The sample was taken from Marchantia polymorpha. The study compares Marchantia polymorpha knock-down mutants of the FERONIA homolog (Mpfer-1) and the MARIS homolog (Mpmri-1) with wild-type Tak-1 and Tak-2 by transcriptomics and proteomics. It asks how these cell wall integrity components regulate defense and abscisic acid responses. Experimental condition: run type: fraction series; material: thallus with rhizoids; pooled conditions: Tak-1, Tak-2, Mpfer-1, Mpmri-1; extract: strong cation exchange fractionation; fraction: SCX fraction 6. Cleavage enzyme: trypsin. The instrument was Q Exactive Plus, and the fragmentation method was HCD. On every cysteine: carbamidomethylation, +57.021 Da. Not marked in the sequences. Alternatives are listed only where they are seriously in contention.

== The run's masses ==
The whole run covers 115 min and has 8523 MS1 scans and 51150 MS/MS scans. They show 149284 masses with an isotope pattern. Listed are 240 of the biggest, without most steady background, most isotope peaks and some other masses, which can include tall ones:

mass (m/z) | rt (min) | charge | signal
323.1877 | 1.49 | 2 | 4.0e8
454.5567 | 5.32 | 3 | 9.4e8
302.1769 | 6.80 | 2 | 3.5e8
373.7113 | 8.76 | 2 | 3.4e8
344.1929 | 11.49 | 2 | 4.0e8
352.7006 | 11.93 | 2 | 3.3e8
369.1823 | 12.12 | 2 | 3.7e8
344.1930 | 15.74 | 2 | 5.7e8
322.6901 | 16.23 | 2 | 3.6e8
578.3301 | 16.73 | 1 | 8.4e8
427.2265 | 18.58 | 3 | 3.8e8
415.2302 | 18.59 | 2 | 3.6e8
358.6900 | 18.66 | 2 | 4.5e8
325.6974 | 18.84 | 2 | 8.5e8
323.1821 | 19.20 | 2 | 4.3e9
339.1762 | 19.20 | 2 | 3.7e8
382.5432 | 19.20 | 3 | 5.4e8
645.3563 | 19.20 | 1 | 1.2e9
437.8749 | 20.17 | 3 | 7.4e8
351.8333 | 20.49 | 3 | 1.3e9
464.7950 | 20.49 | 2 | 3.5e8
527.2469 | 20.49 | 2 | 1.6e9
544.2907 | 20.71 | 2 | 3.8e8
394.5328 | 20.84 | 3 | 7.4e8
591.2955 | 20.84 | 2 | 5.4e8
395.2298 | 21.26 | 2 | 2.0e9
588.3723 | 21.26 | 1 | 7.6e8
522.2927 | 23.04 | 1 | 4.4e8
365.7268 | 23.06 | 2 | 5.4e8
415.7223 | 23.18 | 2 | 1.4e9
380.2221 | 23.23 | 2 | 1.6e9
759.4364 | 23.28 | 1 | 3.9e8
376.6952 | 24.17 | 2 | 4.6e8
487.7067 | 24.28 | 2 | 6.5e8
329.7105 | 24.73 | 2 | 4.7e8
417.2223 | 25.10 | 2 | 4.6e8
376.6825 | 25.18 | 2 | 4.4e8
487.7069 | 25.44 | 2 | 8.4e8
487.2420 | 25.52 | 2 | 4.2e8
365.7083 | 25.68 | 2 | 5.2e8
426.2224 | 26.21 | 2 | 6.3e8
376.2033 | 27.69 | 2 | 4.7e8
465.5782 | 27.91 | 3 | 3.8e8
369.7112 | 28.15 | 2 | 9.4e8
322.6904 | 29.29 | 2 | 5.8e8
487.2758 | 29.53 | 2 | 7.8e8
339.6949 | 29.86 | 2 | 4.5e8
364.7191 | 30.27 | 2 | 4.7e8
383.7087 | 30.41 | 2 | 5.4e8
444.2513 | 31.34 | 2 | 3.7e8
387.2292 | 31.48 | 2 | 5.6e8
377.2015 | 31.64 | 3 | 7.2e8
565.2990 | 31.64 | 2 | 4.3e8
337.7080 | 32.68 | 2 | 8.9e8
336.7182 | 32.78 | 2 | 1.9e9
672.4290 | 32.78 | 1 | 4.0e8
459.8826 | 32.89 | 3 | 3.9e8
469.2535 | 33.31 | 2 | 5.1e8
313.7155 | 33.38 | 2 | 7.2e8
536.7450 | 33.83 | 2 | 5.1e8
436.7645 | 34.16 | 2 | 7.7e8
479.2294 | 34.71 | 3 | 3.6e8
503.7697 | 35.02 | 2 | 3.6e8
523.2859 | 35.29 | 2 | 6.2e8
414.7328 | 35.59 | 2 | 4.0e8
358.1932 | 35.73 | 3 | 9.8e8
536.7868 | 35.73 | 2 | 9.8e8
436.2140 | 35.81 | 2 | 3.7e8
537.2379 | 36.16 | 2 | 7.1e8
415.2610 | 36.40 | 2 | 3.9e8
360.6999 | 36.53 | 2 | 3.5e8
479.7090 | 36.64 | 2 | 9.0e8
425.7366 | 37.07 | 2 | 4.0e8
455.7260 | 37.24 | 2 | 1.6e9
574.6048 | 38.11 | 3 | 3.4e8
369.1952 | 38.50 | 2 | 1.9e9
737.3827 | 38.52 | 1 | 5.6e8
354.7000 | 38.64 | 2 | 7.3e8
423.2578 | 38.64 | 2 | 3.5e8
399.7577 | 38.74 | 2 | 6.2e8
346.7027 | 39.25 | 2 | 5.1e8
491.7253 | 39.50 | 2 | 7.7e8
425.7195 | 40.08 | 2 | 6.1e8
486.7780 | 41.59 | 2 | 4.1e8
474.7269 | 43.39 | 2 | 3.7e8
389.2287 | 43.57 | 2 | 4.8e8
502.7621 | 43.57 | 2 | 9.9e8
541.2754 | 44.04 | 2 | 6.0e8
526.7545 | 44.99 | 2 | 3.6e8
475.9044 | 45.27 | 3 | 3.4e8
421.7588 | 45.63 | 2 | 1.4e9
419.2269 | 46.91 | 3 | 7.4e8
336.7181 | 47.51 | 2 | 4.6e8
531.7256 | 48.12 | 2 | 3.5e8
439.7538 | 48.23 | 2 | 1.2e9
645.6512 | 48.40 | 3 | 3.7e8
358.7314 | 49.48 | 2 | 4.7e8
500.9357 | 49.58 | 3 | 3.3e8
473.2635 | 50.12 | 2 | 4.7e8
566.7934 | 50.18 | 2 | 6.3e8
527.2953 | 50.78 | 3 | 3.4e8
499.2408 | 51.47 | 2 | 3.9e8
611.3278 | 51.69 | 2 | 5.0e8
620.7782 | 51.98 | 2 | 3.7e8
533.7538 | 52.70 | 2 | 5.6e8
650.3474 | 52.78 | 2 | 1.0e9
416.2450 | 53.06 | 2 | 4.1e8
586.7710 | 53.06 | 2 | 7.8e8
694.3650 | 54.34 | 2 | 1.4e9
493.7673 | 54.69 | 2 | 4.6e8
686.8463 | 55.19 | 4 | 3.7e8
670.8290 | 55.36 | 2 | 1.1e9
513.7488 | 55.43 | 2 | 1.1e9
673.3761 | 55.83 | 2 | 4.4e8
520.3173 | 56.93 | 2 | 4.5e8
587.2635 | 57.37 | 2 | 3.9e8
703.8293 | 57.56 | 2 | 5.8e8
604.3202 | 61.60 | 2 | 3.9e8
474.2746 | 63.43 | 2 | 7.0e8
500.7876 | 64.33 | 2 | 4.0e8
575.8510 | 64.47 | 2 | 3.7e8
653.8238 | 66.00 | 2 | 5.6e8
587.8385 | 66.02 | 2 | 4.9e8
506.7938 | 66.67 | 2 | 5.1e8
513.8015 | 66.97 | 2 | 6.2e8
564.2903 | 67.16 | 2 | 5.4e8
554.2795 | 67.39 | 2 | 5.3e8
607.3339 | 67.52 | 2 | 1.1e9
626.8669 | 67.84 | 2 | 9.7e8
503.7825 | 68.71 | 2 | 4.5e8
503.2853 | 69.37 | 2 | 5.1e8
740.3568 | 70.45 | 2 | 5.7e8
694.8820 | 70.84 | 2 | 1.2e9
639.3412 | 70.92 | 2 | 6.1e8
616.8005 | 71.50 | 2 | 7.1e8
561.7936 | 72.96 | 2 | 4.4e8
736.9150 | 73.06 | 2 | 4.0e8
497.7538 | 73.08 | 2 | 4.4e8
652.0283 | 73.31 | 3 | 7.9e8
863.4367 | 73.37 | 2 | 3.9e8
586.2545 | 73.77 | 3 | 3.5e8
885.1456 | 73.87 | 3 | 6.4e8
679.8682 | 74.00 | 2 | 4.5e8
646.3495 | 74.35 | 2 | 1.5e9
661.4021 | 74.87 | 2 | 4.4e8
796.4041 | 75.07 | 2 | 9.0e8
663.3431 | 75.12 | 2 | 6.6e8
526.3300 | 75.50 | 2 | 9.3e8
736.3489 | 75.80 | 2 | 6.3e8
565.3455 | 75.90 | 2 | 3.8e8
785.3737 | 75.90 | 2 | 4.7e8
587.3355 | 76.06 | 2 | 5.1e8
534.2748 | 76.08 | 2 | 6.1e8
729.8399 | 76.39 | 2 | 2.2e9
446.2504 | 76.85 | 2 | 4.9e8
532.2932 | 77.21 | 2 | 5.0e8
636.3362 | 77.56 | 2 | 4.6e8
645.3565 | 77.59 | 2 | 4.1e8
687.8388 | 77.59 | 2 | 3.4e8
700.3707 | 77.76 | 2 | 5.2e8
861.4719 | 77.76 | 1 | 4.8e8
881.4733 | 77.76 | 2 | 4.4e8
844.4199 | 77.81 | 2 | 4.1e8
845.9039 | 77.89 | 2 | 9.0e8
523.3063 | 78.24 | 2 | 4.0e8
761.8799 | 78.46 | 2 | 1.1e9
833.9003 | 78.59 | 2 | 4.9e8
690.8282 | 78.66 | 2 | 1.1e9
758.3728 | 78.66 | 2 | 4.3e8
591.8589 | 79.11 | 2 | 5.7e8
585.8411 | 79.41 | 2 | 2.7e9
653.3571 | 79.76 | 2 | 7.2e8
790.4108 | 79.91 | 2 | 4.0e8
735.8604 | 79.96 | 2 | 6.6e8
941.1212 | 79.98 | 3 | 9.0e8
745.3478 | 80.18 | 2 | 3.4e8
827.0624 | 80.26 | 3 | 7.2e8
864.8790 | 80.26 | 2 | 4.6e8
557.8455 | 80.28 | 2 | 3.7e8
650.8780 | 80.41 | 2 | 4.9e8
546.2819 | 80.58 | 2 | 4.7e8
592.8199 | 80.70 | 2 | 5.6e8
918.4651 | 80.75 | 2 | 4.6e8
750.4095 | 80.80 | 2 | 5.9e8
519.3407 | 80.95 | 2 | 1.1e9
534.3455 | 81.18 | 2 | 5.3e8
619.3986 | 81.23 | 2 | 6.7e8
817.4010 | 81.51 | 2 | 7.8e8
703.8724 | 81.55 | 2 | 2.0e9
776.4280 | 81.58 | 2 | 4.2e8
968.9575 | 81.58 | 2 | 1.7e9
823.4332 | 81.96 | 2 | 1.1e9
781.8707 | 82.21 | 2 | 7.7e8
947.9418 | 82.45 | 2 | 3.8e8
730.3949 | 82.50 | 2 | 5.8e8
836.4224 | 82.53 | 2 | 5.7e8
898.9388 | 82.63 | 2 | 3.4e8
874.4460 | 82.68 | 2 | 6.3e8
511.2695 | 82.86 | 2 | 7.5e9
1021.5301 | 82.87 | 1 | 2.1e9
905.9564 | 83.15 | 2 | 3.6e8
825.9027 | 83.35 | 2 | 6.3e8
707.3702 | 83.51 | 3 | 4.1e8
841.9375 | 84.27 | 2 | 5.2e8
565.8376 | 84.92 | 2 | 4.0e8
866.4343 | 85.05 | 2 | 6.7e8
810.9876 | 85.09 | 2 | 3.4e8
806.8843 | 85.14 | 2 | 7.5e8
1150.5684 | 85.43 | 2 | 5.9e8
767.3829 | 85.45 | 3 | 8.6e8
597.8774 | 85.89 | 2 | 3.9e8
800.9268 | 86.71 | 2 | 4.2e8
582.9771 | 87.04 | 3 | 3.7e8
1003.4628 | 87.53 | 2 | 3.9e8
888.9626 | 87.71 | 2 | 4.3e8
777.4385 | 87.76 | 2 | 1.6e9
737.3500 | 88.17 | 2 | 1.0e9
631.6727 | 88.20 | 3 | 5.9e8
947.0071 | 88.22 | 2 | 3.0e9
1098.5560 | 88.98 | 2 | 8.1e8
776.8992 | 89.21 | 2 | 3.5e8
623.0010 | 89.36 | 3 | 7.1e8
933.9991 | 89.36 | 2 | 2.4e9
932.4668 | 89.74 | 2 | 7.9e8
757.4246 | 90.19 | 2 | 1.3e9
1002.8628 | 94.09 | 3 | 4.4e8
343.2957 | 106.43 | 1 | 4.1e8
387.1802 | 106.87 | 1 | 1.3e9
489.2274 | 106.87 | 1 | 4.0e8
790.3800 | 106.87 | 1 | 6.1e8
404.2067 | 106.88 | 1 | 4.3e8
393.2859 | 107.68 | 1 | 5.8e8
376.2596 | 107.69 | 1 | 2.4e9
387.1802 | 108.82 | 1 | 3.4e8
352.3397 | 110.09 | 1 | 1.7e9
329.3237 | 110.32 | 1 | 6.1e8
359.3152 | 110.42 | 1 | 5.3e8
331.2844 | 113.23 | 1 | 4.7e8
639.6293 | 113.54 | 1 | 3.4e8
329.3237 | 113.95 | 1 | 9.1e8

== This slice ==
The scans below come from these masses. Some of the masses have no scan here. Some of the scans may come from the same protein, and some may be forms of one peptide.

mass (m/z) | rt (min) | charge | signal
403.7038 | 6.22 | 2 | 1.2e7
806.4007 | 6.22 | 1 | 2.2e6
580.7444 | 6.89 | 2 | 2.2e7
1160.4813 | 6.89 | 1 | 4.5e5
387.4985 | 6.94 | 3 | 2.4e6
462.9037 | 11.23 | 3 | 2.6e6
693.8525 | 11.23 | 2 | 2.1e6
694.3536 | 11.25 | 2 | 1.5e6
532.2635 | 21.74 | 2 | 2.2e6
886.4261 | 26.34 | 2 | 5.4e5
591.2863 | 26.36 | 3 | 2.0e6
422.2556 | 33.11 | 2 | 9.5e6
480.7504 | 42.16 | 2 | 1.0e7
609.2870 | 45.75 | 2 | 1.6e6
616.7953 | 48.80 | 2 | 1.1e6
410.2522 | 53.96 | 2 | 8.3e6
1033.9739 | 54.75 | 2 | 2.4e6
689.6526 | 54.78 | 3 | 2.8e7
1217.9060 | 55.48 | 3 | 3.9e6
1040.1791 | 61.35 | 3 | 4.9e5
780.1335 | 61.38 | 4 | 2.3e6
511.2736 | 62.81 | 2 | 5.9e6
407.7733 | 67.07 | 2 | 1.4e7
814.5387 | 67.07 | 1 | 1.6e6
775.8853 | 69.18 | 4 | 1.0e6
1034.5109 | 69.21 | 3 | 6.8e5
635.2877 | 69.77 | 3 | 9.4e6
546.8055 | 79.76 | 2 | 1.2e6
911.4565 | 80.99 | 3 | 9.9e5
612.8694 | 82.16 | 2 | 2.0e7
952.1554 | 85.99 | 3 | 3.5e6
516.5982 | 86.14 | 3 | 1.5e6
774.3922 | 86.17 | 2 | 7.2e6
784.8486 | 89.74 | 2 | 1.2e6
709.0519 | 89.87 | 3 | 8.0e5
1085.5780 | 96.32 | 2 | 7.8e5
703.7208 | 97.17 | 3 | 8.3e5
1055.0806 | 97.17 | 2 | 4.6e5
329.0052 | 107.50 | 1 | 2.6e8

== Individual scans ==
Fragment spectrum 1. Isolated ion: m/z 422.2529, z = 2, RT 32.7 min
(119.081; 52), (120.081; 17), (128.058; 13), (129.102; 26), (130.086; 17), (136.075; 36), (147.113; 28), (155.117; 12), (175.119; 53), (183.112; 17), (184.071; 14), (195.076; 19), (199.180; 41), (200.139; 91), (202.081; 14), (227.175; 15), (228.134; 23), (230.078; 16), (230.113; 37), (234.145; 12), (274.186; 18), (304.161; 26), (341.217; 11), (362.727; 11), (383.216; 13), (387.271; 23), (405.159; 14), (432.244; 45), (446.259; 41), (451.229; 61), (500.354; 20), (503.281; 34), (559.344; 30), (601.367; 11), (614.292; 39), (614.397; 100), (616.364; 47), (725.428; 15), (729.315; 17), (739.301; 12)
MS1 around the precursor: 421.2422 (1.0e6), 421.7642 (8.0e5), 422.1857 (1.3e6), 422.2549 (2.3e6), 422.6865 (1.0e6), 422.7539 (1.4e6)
Peptide call: TQNLIVR
Confidence in the match: 90%
Next best: NLLAPTSK (5%)
The evidence is split between these peptides.
Annotation, assuming the first:
mz,ion
175.12,y1
230.11,b2
274.19,y2
341.22,internal-NLI
387.27,y3
500.35,y4
614.40,y5
725.43,y6-NH3

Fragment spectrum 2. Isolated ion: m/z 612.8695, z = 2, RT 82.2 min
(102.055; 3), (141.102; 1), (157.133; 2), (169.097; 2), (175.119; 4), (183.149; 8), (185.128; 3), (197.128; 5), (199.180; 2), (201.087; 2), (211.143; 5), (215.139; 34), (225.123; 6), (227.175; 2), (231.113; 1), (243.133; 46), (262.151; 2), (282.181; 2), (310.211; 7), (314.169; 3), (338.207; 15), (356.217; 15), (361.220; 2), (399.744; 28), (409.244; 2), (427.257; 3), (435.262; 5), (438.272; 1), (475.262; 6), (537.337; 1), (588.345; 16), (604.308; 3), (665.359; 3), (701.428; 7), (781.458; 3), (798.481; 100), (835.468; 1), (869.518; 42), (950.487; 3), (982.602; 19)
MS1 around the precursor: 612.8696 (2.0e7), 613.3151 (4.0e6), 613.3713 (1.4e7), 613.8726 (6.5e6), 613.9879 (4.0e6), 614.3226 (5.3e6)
Peptide call: ELIAPILNVSR
Confidence in the match: 99%
Annotation:
mz,ion
102.06,a1
141.10,internal-AP-CO
157.13,internal-IA-CO
169.10,internal-AP
175.12,y1
183.15,internal-PI-CO
185.13,internal-IA
199.18,internal-LI-CO
211.14,internal-PI
215.14,a2
225.12,b2-H2O
227.18,internal-LI
243.13,b2
262.15,y2
282.18,internal-IAP
338.21,b3-H2O
356.22,b3
361.22,y3
399.74,y7++
409.24,b4-H2O
427.26,b4
435.26,y8++
438.27,internal-PILN
475.26,y4
537.34,internal-PILNV
588.35,y5
701.43,y6
781.46,y7-NH3
798.48,y7
869.52,y8
982.60,y9

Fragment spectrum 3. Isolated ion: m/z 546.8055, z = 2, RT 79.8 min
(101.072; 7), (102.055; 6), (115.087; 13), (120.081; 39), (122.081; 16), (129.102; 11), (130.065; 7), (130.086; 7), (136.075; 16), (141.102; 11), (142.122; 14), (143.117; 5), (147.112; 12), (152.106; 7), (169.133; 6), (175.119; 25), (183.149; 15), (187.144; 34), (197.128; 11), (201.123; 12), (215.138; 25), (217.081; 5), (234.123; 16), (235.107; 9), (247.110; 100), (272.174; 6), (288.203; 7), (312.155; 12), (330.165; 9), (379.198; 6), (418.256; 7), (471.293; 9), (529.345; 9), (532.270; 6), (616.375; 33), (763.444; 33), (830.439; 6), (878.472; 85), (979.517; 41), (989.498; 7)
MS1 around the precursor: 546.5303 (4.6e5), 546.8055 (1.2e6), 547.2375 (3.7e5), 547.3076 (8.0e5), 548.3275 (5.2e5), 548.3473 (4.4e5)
Peptide call: LTDFSQILR
Confidence in the match: 99%
Annotation:
mz,ion
101.07,immonium Q
120.08,immonium F
175.12,y1
187.14,a2
197.13,b2-H2O
215.14,b2
217.08,internal-TD
235.11,internal-FS
288.20,y2
312.16,b3-H2O
330.17,b3
529.35,y4
616.38,y5
763.44,y6
878.47,y7
979.52,y8

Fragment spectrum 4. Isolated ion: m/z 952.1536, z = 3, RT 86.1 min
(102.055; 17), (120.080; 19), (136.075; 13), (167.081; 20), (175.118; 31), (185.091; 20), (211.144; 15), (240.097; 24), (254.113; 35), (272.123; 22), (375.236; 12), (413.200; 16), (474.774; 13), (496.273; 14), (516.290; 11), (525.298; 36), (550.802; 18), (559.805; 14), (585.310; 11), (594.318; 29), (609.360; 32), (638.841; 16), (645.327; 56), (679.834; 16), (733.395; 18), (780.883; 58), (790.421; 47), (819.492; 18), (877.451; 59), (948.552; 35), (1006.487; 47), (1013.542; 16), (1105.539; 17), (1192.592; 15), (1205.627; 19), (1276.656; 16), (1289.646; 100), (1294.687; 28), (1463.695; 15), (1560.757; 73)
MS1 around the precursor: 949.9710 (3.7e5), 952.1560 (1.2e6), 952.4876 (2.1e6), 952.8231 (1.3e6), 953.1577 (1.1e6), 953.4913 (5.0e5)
Peptide call: IPVVEAPLETSSAPSSPSVESGPFNSIR
Confidence in the match: 99%
Annotation:
mz,ion
102.06,immonium E
120.08,immonium F
167.08,internal-PS-H2O
175.12,y1
185.09,internal-PS
211.14,b2
254.11,internal-PSS-H2O
272.12,internal-PSS
375.24,y3
413.20,internal-PSVE
496.27,internal-PVVEA
609.36,b6
645.33,y12++
679.83,y13-H2O++
733.40,y6
780.88,y15++
790.42,y7
819.49,b8
877.45,y8
948.55,b9
1006.49,y9
1192.59,y11
1205.63,b12-H2O
1276.66,b13-H2O
1289.65,y12
1294.69,b13
1463.70,y14
1560.76,y15

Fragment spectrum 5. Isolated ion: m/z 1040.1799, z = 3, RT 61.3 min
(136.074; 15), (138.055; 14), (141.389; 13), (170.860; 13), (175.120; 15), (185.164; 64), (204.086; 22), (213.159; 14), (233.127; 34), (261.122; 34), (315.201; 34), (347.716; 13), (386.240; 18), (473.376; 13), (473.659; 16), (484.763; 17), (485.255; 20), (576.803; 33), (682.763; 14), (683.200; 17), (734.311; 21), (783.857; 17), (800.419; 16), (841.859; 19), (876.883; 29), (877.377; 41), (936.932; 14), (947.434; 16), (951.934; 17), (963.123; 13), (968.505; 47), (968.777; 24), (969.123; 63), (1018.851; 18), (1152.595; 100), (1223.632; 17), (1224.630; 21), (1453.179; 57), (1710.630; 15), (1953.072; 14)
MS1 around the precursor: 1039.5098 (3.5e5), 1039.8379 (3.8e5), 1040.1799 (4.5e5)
Peptide call: LVPYLSKEEDKDM[+15.9949]DVDAPSPAGQTQAPAK picked at isotope +2
Confidence in the match: 90%
Annotation:
mz,ion
136.07,immonium Y
185.16,a2
213.16,b2
315.20,y3
386.24,y4
484.76,y10++
576.80,y12++
800.42,y8
947.43,b16++
968.51,y10
1152.60,y12
1223.63,y13
1224.63,y13 isotope

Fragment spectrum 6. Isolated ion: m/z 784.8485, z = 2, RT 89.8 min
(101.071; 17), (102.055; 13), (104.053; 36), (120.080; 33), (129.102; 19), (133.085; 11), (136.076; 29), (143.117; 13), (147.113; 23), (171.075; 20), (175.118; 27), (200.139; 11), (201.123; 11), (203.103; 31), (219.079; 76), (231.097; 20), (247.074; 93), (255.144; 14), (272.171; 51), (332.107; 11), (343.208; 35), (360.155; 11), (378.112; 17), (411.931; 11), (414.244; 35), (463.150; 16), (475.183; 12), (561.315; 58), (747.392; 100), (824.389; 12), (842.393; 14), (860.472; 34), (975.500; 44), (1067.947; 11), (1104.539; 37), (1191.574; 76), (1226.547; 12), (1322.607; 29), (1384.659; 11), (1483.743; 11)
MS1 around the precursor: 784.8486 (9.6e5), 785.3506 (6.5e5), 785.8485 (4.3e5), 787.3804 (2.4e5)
Peptide call: DMMSEDIWFAAPR
Confidence in the match: 99%
Annotation:
mz,ion
102.06,immonium E
104.05,immonium M
120.08,immonium F
175.12,y1
219.08,a2
247.07,b2
255.14,y2-NH3
272.17,y2
332.11,internal-SED
343.21,y3
378.11,b3
414.24,y4
463.15,internal-MSED
561.32,y5
747.39,y6
860.47,y7
975.50,y8
1104.54,y9
1191.57,y10
1322.61,y11

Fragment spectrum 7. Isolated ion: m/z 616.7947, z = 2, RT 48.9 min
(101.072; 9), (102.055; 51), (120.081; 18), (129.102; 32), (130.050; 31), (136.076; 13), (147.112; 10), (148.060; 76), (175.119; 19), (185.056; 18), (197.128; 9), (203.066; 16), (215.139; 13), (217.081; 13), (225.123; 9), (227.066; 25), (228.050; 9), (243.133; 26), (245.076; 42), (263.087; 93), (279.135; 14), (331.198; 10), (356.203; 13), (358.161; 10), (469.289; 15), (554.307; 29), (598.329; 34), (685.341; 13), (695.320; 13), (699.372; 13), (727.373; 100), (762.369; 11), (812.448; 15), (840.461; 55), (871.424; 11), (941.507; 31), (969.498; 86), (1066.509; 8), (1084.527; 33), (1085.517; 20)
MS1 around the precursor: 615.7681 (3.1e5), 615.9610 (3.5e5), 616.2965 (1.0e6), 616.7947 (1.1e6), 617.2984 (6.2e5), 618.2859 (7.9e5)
Peptide call: RAQLEELEDE picked at isotope +1
Confidence in the match: 99%
Annotation:
mz,ion
101.07,immonium Q
102.06,immonium E
130.05,y1-H2O
148.06,y1
215.14,internal-LE-CO
225.12,internal-LE-H2O
243.13,internal-LE
245.08,y2-H2O
263.09,y2
356.20,b3
358.16,internal-LED
469.29,b4
598.33,b5
727.37,b6
840.46,b7
941.51,a8
969.50,b8
1066.51,b9-H2O
1084.53,b9

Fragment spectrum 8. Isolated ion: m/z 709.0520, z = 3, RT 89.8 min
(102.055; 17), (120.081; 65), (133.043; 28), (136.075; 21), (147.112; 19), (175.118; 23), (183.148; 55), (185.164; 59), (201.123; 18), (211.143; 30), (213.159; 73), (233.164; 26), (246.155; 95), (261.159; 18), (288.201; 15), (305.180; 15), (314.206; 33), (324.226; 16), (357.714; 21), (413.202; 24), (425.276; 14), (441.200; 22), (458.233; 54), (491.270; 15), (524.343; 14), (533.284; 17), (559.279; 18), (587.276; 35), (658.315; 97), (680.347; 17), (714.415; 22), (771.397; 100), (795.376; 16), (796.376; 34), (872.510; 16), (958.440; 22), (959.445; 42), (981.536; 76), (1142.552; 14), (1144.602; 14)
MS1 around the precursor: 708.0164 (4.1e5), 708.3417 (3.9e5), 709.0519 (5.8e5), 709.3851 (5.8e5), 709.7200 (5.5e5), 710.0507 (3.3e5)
Peptide call: LVTPILTVM[+15.9949]CPILAEPDAR
Confidence in the match: 99%
Annotation:
mz,ion
102.06,immonium E
133.04,immonium C(cam)
175.12,y1
183.15,internal-PI-CO
185.16,a2
201.12,internal-VT
211.14,internal-PI
213.16,b2
246.16,y2
314.21,b3
324.23,internal-PIL
425.28,internal-TPIL
458.23,y4
491.27,y9++
524.34,b5
587.28,y5
658.32,y6
771.40,y7
981.54,y9
1144.60,b10

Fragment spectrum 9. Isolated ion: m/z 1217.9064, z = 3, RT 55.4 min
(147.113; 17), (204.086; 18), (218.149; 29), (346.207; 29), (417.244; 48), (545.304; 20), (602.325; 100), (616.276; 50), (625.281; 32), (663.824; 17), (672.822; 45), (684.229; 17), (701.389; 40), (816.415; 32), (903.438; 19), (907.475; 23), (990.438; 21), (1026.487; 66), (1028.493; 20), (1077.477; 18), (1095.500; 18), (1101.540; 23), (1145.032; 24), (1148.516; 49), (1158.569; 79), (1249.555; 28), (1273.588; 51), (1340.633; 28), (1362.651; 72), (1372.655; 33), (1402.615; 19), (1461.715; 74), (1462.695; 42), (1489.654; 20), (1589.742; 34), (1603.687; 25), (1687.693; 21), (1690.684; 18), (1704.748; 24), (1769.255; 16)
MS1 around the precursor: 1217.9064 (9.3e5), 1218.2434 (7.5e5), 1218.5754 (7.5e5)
Peptide call: SRAEETSTQSATIVQGATQTNSEDGPTSDVGQAQAK picked at isotope +1
Confidence in the match: 99%
Annotation:
mz,ion
147.11,y1
218.15,y2
346.21,y3
417.24,y4
545.30,y5
602.33,y6
616.28,b12-H2O++
625.28,b12++
672.82,b13-H2O++
701.39,y7
816.42,y8
903.44,y9
990.44,b9
1077.48,b10
1095.50,y22++
1101.54,y11
1145.03,y23++
1148.52,b11
1158.57,y12
1249.56,b12
1273.59,y13
1362.65,b13
1461.72,b14
1489.65,y15
1704.75,y17

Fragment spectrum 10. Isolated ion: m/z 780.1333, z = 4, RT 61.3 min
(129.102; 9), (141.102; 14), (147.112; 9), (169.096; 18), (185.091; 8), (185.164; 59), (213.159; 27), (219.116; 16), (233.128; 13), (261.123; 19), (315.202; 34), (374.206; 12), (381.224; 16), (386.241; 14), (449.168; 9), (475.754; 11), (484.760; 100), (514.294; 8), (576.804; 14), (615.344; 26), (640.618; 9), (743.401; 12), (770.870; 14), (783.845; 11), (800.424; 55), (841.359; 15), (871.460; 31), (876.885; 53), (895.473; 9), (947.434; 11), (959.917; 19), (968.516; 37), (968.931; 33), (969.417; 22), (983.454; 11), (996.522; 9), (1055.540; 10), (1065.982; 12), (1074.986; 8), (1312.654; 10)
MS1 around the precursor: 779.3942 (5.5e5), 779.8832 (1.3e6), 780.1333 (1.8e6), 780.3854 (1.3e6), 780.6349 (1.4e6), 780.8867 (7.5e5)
Peptide call: LVPYLSKEEDKDM[+15.9949]DVDAPSPAGQTQAPAK picked at isotope +1
Confidence in the match: 85%
Annotation:
mz,ion
129.10,y1-H2O
141.10,internal-AP-CO
147.11,y1
169.10,internal-AP
185.09,internal-PS
185.16,a2
213.16,b2
233.13,internal-PY-CO
261.12,internal-PY
315.20,y3
374.21,internal-PYL
386.24,y4
475.75,y10-H2O++
484.76,y10++
514.29,y5
576.80,y12++
615.34,y6
743.40,y7
800.42,y8
871.46,y9
947.43,b16++
968.52,y10
1055.54,y11
1065.98,b19-H2O++

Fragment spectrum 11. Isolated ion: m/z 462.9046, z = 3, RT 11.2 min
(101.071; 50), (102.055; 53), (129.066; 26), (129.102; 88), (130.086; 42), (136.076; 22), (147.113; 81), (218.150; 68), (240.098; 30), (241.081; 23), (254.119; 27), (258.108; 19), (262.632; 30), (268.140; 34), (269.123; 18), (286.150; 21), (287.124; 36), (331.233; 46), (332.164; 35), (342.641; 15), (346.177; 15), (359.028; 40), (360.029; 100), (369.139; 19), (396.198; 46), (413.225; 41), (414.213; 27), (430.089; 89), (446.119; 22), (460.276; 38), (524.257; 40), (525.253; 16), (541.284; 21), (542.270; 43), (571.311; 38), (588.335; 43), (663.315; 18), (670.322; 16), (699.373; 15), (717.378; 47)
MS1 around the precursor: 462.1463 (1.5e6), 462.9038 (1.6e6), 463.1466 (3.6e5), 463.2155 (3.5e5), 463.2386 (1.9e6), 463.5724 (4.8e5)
Peptide call: ERQQQEQELAK
Confidence in the match: 99%
Annotation:
mz,ion
101.07,immonium Q
102.06,a1
129.10,y1-H2O
130.09,y1-NH3
147.11,y1
218.15,y2
240.10,internal-QE-H2O
258.11,internal-QE
262.63,b4-H2O++
268.14,b2-H2O
269.12,b2-NH3
286.15,b2
331.23,y3
396.20,b3-H2O
413.23,internal-RQQ
414.21,b3
460.28,y4
524.26,b4-H2O
541.28,internal-RQQQ
542.27,b4
571.31,y5-NH3
588.34,y5
670.32,b5
699.37,y6-H2O
717.38,y6

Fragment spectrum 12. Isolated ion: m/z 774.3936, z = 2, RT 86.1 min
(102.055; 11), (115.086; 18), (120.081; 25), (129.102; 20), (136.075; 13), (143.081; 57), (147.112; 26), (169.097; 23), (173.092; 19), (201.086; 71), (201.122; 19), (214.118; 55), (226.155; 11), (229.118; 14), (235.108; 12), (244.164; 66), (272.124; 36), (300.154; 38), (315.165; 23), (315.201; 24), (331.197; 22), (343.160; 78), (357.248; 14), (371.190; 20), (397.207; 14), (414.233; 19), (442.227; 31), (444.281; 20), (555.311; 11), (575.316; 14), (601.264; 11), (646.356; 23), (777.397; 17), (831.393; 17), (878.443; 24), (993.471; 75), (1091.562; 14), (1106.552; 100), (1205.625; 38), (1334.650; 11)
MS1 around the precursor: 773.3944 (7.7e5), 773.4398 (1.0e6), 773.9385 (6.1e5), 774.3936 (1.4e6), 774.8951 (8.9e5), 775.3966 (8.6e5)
Peptide call: AAAEVLDTMAMSLPK
Confidence in the match: 99%
Annotation:
mz,ion
102.06,immonium E
115.09,a2
129.10,y1-H2O
143.08,b2
147.11,y1
173.09,internal-AE-CO
201.09,internal-AE
201.12,internal-SL
214.12,b3
226.16,y2-H2O
229.12,internal-EV
244.16,y2
272.12,internal-AAE
300.15,internal-AEV
315.17,a4
343.16,b4
357.25,y3
371.19,internal-AAEV
414.23,a5
442.23,b5
444.28,y4
555.31,b6
575.32,y5
646.36,y6
777.40,y7
878.44,y8
993.47,y9
1106.55,y10
1205.63,y11

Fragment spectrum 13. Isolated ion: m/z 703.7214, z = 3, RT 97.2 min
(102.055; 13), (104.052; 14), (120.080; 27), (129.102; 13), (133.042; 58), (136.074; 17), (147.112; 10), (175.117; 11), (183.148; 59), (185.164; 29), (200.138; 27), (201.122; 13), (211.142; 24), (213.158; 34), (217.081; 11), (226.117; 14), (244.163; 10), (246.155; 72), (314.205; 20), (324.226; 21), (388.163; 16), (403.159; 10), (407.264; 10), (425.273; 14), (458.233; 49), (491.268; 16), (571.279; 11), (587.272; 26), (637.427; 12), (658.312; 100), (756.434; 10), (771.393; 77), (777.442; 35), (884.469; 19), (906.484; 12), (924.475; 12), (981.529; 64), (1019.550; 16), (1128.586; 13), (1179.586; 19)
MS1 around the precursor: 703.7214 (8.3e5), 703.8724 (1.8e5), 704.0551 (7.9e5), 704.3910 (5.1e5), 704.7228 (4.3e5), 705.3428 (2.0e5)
Against scan 8, this peptide measures about 15.99 Da lighter. Recurring here: scan 8's y1, y2, y4, y5, y6, y7, y9 and y9++.
Peptide call: LVTPILTVMCPILAEPDAR
Confidence in the match: 99%
Annotation:
mz,ion
102.06,immonium E
104.05,immonium M
133.04,immonium C(cam)
175.12,y1
183.15,internal-PI-CO
185.16,a2
201.12,internal-VT
211.14,internal-PI
213.16,b2
246.16,y2
314.21,b3
324.23,internal-PIL
425.27,internal-TPIL
458.23,y4
491.27,y9++
571.28,y10++
587.27,y5
637.43,b6
658.31,y6
771.39,y7
884.47,y8
981.53,y9

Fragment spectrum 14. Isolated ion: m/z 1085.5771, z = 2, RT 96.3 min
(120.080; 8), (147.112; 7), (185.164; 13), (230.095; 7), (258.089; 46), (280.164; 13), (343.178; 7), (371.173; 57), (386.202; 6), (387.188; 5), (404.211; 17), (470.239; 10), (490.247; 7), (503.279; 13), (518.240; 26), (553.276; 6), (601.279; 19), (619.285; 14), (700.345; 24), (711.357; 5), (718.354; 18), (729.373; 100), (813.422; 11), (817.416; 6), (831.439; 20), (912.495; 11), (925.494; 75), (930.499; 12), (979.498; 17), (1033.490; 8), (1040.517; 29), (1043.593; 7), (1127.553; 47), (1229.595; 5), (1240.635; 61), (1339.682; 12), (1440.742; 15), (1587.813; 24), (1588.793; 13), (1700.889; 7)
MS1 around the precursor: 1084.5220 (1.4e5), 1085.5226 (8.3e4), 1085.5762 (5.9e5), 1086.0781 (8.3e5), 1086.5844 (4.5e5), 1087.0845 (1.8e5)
Peptide call: VLPCIFTVLSDPVPEVQEK
Confidence in the match: 99%
Annotation:
mz,ion
120.08,immonium F
147.11,y1
185.16,a2
230.10,internal-PC-CO
258.09,internal-PC
371.17,internal-LPC
386.20,y3-H2O
387.19,y3-NH3
404.21,y3
470.24,b4
503.28,y4
518.24,internal-PCIF
619.29,internal-PCIFT
711.36,y6-H2O
718.35,internal-PCIFTV
729.37,y6
813.42,b7-H2O
831.44,b7
912.50,b8-H2O
925.49,y8
930.50,b8
979.50,y17++
1040.52,y9
1043.59,b9
1127.55,y10
1240.64,y11
1440.74,y13
1587.81,y14
1700.89,y15

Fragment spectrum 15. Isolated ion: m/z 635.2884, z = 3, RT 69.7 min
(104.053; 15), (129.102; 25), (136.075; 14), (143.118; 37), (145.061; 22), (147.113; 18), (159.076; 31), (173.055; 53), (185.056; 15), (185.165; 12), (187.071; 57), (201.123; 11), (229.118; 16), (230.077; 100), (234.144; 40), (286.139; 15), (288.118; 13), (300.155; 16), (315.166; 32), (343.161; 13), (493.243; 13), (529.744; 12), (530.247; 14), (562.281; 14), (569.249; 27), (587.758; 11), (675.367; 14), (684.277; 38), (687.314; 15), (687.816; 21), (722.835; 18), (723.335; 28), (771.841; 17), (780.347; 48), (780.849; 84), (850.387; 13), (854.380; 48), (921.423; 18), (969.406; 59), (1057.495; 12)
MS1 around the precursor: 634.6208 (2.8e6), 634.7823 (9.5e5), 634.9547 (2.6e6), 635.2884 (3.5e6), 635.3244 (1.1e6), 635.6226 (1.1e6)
Peptide call: DGGIDATVDHANGWMQSK picked at isotope +2
Confidence in the match: 99%
Annotation:
mz,ion
104.05,immonium M
129.10,y1-H2O
145.06,a2
147.11,y1
173.06,b2
230.08,b3
234.14,y2
286.14,internal-GID
288.12,internal-DAT
300.16,internal-IDA
315.17,a4
343.16,b4
493.24,y4
529.74,y9++
530.25,y9++ isotope
687.31,y12++
687.82,y12++ isotope
722.84,y13++
723.34,y13++ isotope
771.84,y14-NH3++
780.35,y14++
780.85,y14++ isotope
850.39,y7
921.42,y8

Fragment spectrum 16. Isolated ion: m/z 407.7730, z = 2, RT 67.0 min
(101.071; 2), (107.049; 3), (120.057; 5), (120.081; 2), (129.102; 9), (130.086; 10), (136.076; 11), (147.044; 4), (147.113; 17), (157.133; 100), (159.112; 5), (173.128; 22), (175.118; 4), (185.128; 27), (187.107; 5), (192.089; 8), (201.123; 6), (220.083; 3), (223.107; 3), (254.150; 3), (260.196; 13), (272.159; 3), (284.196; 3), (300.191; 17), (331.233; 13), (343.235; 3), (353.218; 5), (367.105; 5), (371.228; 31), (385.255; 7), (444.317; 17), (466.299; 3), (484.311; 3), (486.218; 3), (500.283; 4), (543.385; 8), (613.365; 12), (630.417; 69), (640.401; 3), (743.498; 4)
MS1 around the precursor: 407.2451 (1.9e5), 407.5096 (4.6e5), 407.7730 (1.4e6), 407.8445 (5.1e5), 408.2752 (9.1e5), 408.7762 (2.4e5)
Peptide call: ALSVLAIK
Confidence in the match: 99%
Annotation:
mz,ion
129.10,y1-H2O
130.09,y1-NH3
147.11,y1
157.13,a2
159.11,internal-SV-CO
173.13,internal-LS-CO
185.13,b2
187.11,internal-SV
201.12,internal-LS
254.15,b3-H2O
260.20,y2
272.16,b3
284.20,internal-VLA
300.19,internal-LSV
331.23,y3
343.24,a4
353.22,b4-H2O
371.23,b4
444.32,y4
466.30,b5-H2O
484.31,b5
543.39,y5
630.42,y6
743.50,y7

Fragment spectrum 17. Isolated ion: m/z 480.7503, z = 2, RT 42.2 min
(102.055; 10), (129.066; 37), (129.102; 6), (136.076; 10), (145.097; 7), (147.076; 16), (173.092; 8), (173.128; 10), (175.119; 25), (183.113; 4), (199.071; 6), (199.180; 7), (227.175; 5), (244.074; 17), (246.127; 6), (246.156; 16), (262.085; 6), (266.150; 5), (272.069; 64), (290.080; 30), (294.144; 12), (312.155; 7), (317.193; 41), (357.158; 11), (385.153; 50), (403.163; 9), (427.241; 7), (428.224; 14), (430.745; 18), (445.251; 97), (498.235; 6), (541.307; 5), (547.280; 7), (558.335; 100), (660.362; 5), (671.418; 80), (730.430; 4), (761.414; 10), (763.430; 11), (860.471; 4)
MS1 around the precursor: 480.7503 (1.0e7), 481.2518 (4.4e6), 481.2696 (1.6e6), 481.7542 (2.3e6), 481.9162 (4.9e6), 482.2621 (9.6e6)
Peptide call: ECLLQAAR
Confidence in the match: 99%
Annotation:
mz,ion
102.06,a1
175.12,y1
199.18,internal-LL-CO
227.18,internal-LL
246.16,y2
262.09,a2
272.07,b2-H2O
290.08,b2
317.19,y3
385.15,b3-H2O
403.16,b3
427.24,y4-H2O
428.22,y4-NH3
445.25,y4
498.24,b4-H2O
541.31,y5-NH3
558.34,y5
671.42,y6

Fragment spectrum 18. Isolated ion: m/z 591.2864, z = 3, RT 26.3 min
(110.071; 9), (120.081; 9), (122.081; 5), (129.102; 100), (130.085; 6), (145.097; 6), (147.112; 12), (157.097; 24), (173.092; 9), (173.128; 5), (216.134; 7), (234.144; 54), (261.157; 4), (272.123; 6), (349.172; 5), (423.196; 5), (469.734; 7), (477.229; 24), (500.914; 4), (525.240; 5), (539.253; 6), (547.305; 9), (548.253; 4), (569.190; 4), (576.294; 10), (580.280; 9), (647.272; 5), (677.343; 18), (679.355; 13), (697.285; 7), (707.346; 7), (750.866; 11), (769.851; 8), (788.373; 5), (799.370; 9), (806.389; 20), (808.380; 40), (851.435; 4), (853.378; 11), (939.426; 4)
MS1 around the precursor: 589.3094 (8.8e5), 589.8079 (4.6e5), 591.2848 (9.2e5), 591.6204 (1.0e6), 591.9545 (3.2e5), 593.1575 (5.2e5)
Peptide call: GVDSGHGDKIETVGADSK
Confidence in the match: 99%
Annotation:
mz,ion
110.07,immonium H
129.10,a2
130.09,y1-NH3
147.11,y1
157.10,b2
216.13,y2-H2O
234.14,y2
272.12,b3
349.17,y3
477.23,y5
500.91,y15+++
539.25,b11-H2O++
548.25,b11++
576.29,y6
677.34,y7
707.35,y14++
750.87,y15++
769.85,b16++
788.37,y8-H2O
799.37,y16-H2O++
806.39,y8
808.38,y16++
853.38,b9

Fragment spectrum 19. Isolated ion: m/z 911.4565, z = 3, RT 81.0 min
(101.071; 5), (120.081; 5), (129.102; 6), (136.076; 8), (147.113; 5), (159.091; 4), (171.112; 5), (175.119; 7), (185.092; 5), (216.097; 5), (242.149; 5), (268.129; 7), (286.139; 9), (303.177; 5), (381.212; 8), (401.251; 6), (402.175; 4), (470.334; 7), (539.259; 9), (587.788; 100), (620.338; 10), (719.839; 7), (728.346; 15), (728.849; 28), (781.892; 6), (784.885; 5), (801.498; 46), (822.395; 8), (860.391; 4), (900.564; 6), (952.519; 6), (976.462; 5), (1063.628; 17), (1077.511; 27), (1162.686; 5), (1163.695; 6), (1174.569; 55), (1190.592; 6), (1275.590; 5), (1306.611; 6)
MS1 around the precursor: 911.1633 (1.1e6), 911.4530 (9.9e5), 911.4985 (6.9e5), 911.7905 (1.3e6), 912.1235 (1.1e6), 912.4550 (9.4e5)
Peptide call: IGISQTVGWTSVGGNTPPSASDGSLTSR
Confidence in the match: 60%
Annotation:
mz,ion
101.07,immonium Q
159.09,immonium W
171.11,b2
175.12,y1
185.09,internal-PS
216.10,internal-SQ
539.26,y11++
587.79,y12++
620.34,y6
822.40,y8
1077.51,y11
1174.57,y12

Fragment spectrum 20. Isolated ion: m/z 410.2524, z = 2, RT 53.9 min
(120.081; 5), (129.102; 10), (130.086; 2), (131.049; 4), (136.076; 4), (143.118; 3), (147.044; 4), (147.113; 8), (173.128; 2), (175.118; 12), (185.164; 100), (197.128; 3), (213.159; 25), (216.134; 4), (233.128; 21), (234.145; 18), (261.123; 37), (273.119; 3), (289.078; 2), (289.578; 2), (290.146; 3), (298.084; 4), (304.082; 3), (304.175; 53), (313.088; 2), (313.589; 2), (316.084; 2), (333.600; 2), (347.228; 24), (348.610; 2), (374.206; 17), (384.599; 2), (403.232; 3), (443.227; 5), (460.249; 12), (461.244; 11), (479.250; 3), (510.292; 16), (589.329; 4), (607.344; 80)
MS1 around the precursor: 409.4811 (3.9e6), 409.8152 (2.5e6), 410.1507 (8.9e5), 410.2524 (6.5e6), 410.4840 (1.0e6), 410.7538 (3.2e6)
Peptide call: LVPYLSK
Confidence in the match: 98%
Annotation:
mz,ion
129.10,y1-H2O
130.09,y1-NH3
136.08,immonium Y
147.11,y1
185.16,a2
197.13,internal-VP
213.16,b2
216.13,y2-H2O
233.13,internal-PY-CO
234.15,y2
261.12,internal-PY
304.18,y5++
347.23,y3
374.21,internal-PYL
510.29,y4
589.33,y5-H2O
607.34,y5

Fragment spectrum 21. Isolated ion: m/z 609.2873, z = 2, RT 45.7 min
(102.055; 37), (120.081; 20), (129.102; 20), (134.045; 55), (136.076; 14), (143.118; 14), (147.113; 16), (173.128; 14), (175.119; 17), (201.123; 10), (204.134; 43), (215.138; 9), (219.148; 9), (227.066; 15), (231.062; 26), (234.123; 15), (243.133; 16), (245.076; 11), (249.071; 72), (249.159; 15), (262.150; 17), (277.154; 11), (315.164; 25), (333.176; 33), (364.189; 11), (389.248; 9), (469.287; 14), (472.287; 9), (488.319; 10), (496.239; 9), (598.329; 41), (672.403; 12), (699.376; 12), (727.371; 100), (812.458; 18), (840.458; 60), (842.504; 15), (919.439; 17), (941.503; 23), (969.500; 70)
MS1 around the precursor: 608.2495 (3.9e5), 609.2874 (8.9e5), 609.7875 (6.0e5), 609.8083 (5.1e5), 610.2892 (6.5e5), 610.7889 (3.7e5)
Peptide call: RAQLEELEDD
Confidence in the match: 99%
Annotation:
mz,ion
102.06,immonium E
134.05,y1
215.14,internal-LE-CO
227.07,internal-ED-H2O
231.06,y2-H2O
243.13,internal-LE
245.08,internal-ED
249.07,y2
364.19,b6++
469.29,b4
598.33,b5
699.38,a6
727.37,b6
812.46,a7
840.46,b7
941.50,a8
969.50,b8

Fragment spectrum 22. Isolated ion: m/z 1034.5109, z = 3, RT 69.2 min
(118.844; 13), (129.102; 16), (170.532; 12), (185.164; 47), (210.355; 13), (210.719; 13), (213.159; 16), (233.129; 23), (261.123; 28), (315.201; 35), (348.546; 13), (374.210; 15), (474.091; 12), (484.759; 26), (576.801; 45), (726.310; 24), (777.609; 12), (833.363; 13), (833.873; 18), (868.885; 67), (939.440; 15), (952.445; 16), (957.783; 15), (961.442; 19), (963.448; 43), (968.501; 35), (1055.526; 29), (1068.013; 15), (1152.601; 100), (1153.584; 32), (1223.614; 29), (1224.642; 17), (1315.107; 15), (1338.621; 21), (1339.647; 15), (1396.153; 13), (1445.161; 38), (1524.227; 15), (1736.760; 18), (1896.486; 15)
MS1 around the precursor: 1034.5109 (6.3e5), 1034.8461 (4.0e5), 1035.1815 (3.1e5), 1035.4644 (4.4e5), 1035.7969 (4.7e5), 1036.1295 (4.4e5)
Peptide call: LVPYLSKEEDKDMDVDAPSPAGQTQAPAK picked at isotope +1
Confidence in the match: 60%
Annotation:
mz,ion
129.10,y1-H2O
185.16,a2
213.16,b2
315.20,y3
484.76,y10++
576.80,y12++
939.44,b16++
963.45,y27+++
1152.60,y12
1396.15,y26++

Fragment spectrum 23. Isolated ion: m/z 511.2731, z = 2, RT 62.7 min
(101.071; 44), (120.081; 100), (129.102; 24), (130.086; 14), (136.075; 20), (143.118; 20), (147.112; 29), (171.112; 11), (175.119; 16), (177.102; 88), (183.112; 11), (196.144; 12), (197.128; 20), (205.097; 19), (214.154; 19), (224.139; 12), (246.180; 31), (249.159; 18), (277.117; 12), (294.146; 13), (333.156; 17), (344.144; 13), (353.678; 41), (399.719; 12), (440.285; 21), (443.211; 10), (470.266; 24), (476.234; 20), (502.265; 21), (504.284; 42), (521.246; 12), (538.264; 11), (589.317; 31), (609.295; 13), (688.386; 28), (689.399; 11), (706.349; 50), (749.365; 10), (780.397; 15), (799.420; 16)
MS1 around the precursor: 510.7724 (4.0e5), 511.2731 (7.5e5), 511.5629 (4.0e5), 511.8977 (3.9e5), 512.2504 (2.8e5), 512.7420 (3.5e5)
Peptide call: GFQVIDDVK picked at isotope +1
Confidence in the match: 90%
Next best: QLFEPLM[+15.9949]K (5%)
The evidence is split between these peptides.
Annotation, assuming the first:
mz,ion
101.07,immonium Q
120.08,immonium F
129.10,y1-H2O
130.09,y1-NH3
147.11,y1
177.10,a2
205.10,b2
246.18,y2
333.16,b3
344.14,internal-IDD
399.72,y7-H2O++
443.21,internal-VIDD
476.23,y4
589.32,y5
688.39,y6
799.42,y7-NH3

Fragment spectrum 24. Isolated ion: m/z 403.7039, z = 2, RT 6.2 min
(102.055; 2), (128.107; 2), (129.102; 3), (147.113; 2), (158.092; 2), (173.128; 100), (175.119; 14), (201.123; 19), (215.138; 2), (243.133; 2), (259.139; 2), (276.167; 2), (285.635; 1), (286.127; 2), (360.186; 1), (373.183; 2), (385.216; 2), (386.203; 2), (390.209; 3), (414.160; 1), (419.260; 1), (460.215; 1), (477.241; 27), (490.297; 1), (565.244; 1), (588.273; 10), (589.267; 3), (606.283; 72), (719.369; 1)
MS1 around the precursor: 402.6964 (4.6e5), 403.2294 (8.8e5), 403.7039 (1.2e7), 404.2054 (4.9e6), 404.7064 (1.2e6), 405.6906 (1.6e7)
Peptide call: SLESNTR
Confidence in the match: 99%
Annotation:
mz,ion
102.06,immonium E
158.09,y1-NH3
173.13,a2
175.12,y1
201.12,b2
215.14,internal-LE-CO
243.13,internal-LE
259.14,y2-NH3
276.17,y2
360.19,y6++
373.18,y3-NH3
390.21,y3
460.22,y4-NH3
477.24,y4
588.27,y5-H2O
606.28,y5
719.37,y6

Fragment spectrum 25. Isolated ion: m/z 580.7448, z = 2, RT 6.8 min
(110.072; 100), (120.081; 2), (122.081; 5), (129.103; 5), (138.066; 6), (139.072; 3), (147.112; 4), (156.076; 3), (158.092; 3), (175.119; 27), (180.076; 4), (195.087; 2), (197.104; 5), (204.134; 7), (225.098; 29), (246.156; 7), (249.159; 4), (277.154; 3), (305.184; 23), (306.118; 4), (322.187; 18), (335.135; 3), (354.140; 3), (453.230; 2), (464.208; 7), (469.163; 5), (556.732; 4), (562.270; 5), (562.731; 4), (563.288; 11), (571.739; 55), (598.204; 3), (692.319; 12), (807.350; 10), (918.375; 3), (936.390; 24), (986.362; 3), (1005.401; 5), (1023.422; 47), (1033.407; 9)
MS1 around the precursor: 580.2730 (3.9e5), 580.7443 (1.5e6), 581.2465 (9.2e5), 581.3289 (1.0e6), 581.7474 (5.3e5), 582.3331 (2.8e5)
Peptide call: HSEDEVSSDR
Confidence in the match: 99%
Annotation:
mz,ion
110.07,immonium H
158.09,y1-NH3
175.12,y1
197.10,a2
225.10,b2
354.14,b3
464.21,y4
469.16,b4
571.74,parent-H2O++
598.20,b5
692.32,y6
807.35,y7
918.38,y8-H2O
936.39,y8
986.36,b9
1005.40,y9-H2O
1023.42,y9

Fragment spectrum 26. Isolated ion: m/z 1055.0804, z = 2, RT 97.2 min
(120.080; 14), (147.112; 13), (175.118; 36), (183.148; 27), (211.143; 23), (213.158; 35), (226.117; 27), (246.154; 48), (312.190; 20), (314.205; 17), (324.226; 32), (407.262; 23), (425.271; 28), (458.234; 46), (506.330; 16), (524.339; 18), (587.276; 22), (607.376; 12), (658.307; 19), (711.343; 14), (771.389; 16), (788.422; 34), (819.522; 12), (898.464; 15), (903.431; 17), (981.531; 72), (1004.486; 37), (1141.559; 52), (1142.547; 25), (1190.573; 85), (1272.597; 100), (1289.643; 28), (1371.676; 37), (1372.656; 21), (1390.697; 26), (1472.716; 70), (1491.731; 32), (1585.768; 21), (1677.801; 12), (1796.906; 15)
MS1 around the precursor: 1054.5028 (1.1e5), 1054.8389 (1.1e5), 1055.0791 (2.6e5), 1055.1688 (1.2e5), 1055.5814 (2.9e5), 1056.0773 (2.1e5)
The same neutral mass as scan 13, in a different charge state and at about the same time. The peaks in common include that scan's b3, y1, y2, y4, y5, y6, y7 and y9.
Peptide call: LVTPILTVMCPILAEPDAR
Confidence in the match: 99%
Annotation:
mz,ion
175.12,y1
183.15,internal-PI-CO
211.14,internal-PI
213.16,b2
246.15,y2
312.19,internal-TPI
314.21,b3
324.23,internal-PIL
425.27,internal-TPIL
458.23,y4
506.33,b5-H2O
524.34,b5
587.28,y5
658.31,y6
771.39,y7
819.52,b8-H2O
898.46,y16++
981.53,y9
1141.56,y10
1272.60,y11
1371.68,y12
1472.72,y13

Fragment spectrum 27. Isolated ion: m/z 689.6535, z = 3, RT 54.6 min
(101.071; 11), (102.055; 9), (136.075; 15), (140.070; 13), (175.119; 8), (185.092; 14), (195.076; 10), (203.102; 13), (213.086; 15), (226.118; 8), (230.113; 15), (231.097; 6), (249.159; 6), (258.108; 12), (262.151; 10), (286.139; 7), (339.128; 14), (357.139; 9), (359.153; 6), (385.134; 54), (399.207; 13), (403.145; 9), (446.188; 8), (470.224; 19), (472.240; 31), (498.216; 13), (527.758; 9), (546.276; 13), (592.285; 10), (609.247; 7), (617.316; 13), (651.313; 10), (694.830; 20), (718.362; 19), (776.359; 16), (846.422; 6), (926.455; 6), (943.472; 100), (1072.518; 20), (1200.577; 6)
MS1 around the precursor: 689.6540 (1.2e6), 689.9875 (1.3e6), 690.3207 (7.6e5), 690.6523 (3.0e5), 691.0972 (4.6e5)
Peptide call: ETGDIYSTQEPQTAFHSR
Confidence in the match: 99%
Annotation:
mz,ion
101.07,immonium Q
102.06,a1
136.08,immonium Y
175.12,y1
203.10,a2
213.09,b2-H2O
226.12,internal-PQ
230.11,internal-TQ
231.10,b2
258.11,internal-QE
262.15,y2
286.14,internal-GDI
359.15,internal-TQE
385.13,b4-H2O
399.21,y3
403.15,b4
446.19,internal-STQE
472.24,y8++
498.22,b5-H2O
527.76,y9-H2O++
546.28,y4
617.32,y5
651.31,y11++
694.83,y12++
718.36,y6
776.36,y13++
846.42,y7
926.46,y8-NH3
943.47,y8
1072.52,y9
1200.58,y10

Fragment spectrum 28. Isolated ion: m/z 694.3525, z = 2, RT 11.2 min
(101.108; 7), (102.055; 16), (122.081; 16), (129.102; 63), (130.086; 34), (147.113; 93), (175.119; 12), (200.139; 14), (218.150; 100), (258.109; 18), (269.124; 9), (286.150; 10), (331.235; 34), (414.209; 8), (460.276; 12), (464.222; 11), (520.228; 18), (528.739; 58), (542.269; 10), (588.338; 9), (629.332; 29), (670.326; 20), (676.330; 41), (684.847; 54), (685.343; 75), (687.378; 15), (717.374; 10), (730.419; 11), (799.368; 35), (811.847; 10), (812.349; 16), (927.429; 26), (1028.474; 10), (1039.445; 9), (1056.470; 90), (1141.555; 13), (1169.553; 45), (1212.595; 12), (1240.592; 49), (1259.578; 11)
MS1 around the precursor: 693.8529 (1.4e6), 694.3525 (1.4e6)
Peptide call: ERQQQEQELAK picked at isotope +1
Confidence in the match: 99%
Annotation:
mz,ion
101.11,immonium K
102.06,a1
129.10,y1-H2O
130.09,y1-NH3
147.11,y1
200.14,y2-H2O
218.15,y2
258.11,internal-QE
269.12,b2-NH3
286.15,b2
331.24,y3
414.21,b3
460.28,y4
464.22,b7++
520.23,b8-NH3++
528.74,b8++
542.27,b4
588.34,y5
629.33,y10++
670.33,b5
684.85,parent-H2O++
685.34,parent-NH3++
717.37,y6
799.37,b6
927.43,b7
1028.47,a8
1039.45,b8-NH3
1056.47,b8
1141.56,a9
1169.55,b9
1212.60,a10
1240.59,b10

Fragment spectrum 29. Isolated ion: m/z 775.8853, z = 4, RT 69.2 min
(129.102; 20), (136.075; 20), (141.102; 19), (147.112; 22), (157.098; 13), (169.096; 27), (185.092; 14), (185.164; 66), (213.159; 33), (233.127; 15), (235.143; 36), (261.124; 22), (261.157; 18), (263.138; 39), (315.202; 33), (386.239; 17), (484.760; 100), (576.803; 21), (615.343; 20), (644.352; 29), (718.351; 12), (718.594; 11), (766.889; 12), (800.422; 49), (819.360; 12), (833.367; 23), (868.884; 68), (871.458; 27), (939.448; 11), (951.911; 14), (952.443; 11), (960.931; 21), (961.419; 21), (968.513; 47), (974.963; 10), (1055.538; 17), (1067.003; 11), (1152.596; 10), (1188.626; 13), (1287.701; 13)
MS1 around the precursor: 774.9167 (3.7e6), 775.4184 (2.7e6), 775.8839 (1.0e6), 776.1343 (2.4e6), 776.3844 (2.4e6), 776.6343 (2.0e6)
Peptide call: LVPYLSKEEDKDMDVDAPSPAGQTQAPAK
Confidence in the match: 90%
Annotation:
mz,ion
129.10,y1-H2O
136.08,immonium Y
141.10,internal-AP-CO
147.11,y1
157.10,internal-PS-CO
169.10,internal-AP
185.09,internal-PS
185.16,a2
213.16,b2
233.13,internal-PY-CO
261.12,internal-PY
315.20,y3
386.24,y4
484.76,y10++
576.80,y12++
615.34,y6
800.42,y8
871.46,y9
939.45,b16++
968.51,y10
974.96,b17++
1055.54,y11
1067.00,b19++
1152.60,y12

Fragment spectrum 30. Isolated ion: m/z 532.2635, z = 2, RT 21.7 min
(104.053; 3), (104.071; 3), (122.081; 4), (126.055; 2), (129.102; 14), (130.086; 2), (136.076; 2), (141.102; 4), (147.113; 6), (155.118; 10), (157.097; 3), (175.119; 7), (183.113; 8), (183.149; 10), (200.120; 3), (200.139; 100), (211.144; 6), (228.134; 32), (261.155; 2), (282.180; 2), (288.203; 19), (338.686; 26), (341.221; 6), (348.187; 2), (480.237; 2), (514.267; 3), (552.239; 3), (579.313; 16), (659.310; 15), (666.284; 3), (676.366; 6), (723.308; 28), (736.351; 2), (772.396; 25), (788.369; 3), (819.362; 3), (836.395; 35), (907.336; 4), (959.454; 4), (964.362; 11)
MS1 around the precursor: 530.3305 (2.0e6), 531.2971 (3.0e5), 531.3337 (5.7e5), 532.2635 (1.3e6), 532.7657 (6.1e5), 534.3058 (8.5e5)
Peptide call: NILGNGM[+15.9949]SNK
Confidence in the match: 99%
Annotation:
mz,ion
104.05,immonium M
129.10,y1-H2O
130.09,y1-NH3
147.11,y1
200.14,a2
228.13,b2
261.16,y2
341.22,b3
348.19,y3
552.24,y5
659.31,y7-CH4SO
666.28,y6
723.31,y7
772.40,y8-CH4SO
819.36,y8-NH3
836.40,y8

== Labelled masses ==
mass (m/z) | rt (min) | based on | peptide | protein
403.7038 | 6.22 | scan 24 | SLESNTR | Importin N-terminal domain-containing protein (A0AAF6AKD4)
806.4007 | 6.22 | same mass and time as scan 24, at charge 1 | SLESNTR | Importin N-terminal domain-containing protein (A0AAF6AKD4)
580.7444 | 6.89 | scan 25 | HSEDEVSSDR | Importin N-terminal domain-containing protein (A0AAF6AKD4)
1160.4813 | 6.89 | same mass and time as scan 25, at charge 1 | HSEDEVSSDR | Importin N-terminal domain-containing protein (A0AAF6AKD4)
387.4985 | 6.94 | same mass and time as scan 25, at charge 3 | HSEDEVSSDR | Importin N-terminal domain-containing protein (A0AAF6AKD4)
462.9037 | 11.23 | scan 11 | ERQQQEQELAK | PCI domain-containing protein (A0A176VMY3)
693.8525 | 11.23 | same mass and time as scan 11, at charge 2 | ERQQQEQELAK | PCI domain-containing protein (A0A176VMY3)
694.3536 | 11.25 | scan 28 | ERQQQEQELAK picked at isotope +1 | PCI domain-containing protein (A0A176VMY3)
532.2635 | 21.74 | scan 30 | NILGNGM[+15.9949]SNK | Uncharacterized protein (A0A176WR28)
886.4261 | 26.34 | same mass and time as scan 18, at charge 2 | GVDSGHGDKIETVGADSK | Phosphatidylinositol-3,4,5-trisphosphate 3-phosphatase (A0A176VU73)
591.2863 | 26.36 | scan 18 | GVDSGHGDKIETVGADSK | Phosphatidylinositol-3,4,5-trisphosphate 3-phosphatase (A0A176VU73)
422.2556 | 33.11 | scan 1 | TQNLIVR | PCI domain-containing protein (A0A176VMY3)
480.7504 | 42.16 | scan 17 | ECLLQAAR | PCI domain-containing protein (A0A176VMY3)
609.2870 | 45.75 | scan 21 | RAQLEELEDD | a variant or close relative of Uncharacterized protein (A0A176WR28)
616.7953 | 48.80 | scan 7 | RAQLEELEDE picked at isotope +1 | Uncharacterized protein (A0A176WR28)
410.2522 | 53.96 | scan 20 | LVPYLSK | PCI domain-containing protein (A0A176VMY3)
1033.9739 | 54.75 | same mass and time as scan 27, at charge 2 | ETGDIYSTQEPQTAFHSR | PCI domain-containing protein (A0A176VMY3)
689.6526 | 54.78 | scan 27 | ETGDIYSTQEPQTAFHSR | PCI domain-containing protein (A0A176VMY3)
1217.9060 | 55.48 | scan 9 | SRAEETSTQSATIVQGATQTNSEDGPTSDVGQAQAK picked at isotope +1 | Phosphatidylinositol-3,4,5-trisphosphate 3-phosphatase (A0A176VU73)
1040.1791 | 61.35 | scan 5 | LVPYLSKEEDKDM[+15.9949]DVDAPSPAGQTQAPAK picked at isotope +2 | PCI domain-containing protein (A0A176VMY3)
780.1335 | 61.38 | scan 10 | LVPYLSKEEDKDM[+15.9949]DVDAPSPAGQTQAPAK picked at isotope +1 | PCI domain-containing protein (A0A176VMY3)
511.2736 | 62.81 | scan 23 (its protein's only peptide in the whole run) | GFQVIDDVK picked at isotope +1 | Peroxidase (A0A176VTX6) (rests on one peptide)
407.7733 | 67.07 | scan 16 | ALSVLAIK | PCI domain-containing protein (A0A176VMY3)
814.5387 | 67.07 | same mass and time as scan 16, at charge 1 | ALSVLAIK | PCI domain-containing protein (A0A176VMY3)
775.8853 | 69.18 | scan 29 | LVPYLSKEEDKDMDVDAPSPAGQTQAPAK | PCI domain-containing protein (A0A176VMY3)
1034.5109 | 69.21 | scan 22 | LVPYLSKEEDKDMDVDAPSPAGQTQAPAK picked at isotope +1 (uncertain) | PCI domain-containing protein (A0A176VMY3), if the peptide is right
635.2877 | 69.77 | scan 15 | DGGIDATVDHANGWMQSK picked at isotope +2 | PCI domain-containing protein (A0A176VMY3)
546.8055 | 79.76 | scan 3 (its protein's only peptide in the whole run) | LTDFSQILR | AB hydrolase-1 domain-containing protein (A0AAF6B4G8) (rests on one peptide)
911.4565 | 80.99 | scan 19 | IGISQTVGWTSVGGNTPPSASDGSLTSR (uncertain) | Phosphatidylinositol-3,4,5-trisphosphate 3-phosphatase (A0A176VU73), if the peptide is right
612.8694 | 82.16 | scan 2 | ELIAPILNVSR | Importin N-terminal domain-containing protein (A0AAF6AKD4)
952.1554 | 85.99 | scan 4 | IPVVEAPLETSSAPSSPSVESGPFNSIR | Phosphatidylinositol-3,4,5-trisphosphate 3-phosphatase (A0A176VU73)
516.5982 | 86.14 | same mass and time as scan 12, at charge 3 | AAAEVLDTMAMSLPK | Importin N-terminal domain-containing protein (A0AAF6AKD4)
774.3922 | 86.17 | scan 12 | AAAEVLDTMAMSLPK | Importin N-terminal domain-containing protein (A0AAF6AKD4)
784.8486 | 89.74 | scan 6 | DMMSEDIWFAAPR | Phosphatidylinositol-3,4,5-trisphosphate 3-phosphatase (A0A176VU73)
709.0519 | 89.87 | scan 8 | LVTPILTVM[+15.9949]CPILAEPDAR | Importin N-terminal domain-containing protein (A0AAF6AKD4)
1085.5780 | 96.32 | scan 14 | VLPCIFTVLSDPVPEVQEK | Importin N-terminal domain-containing protein (A0AAF6AKD4)
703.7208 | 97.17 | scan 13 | LVTPILTVMCPILAEPDAR | Importin N-terminal domain-containing protein (A0AAF6AKD4)
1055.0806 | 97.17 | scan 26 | LVTPILTVMCPILAEPDAR | Importin N-terminal domain-containing protein (A0AAF6AKD4)
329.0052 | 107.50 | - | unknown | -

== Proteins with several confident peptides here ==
- Scans 1, 5, 10, 11, 15, 16, 17, 20, 27, 28 and 29: 8 peptides of PCI domain-containing protein (AXG93_4170s1120, A0A176VMY3). These scans cover residues 502-530, 560-567, 681-688, 764-770, 820-855 and 889-899 of its 909 residues. Scan 22 may belong here too.
- Scans 2, 8, 12, 13, 14, 24, 25 and 26: 6 peptides of Importin N-terminal domain-containing protein (Mp_1g01470, A0AAF6AKD4). These scans cover residues 201-211, 259-265, 288-331 and 420-438 of its 1053 residues.
- Scans 4, 6, 9 and 18: 4 peptides of Phosphatidylinositol-3,4,5-trisphosphate 3-phosphatase (AXG93_369s1460, A0A176VU73). These scans cover residues 116-143, 397-409, 491-526 and 687-704 of its 746 residues. Scan 19 may belong here too.
- Scans 7, 21 and 30: 3 peptides of Uncharacterized protein (AXG93_2841s1000, A0A176WR28) or of its close relatives.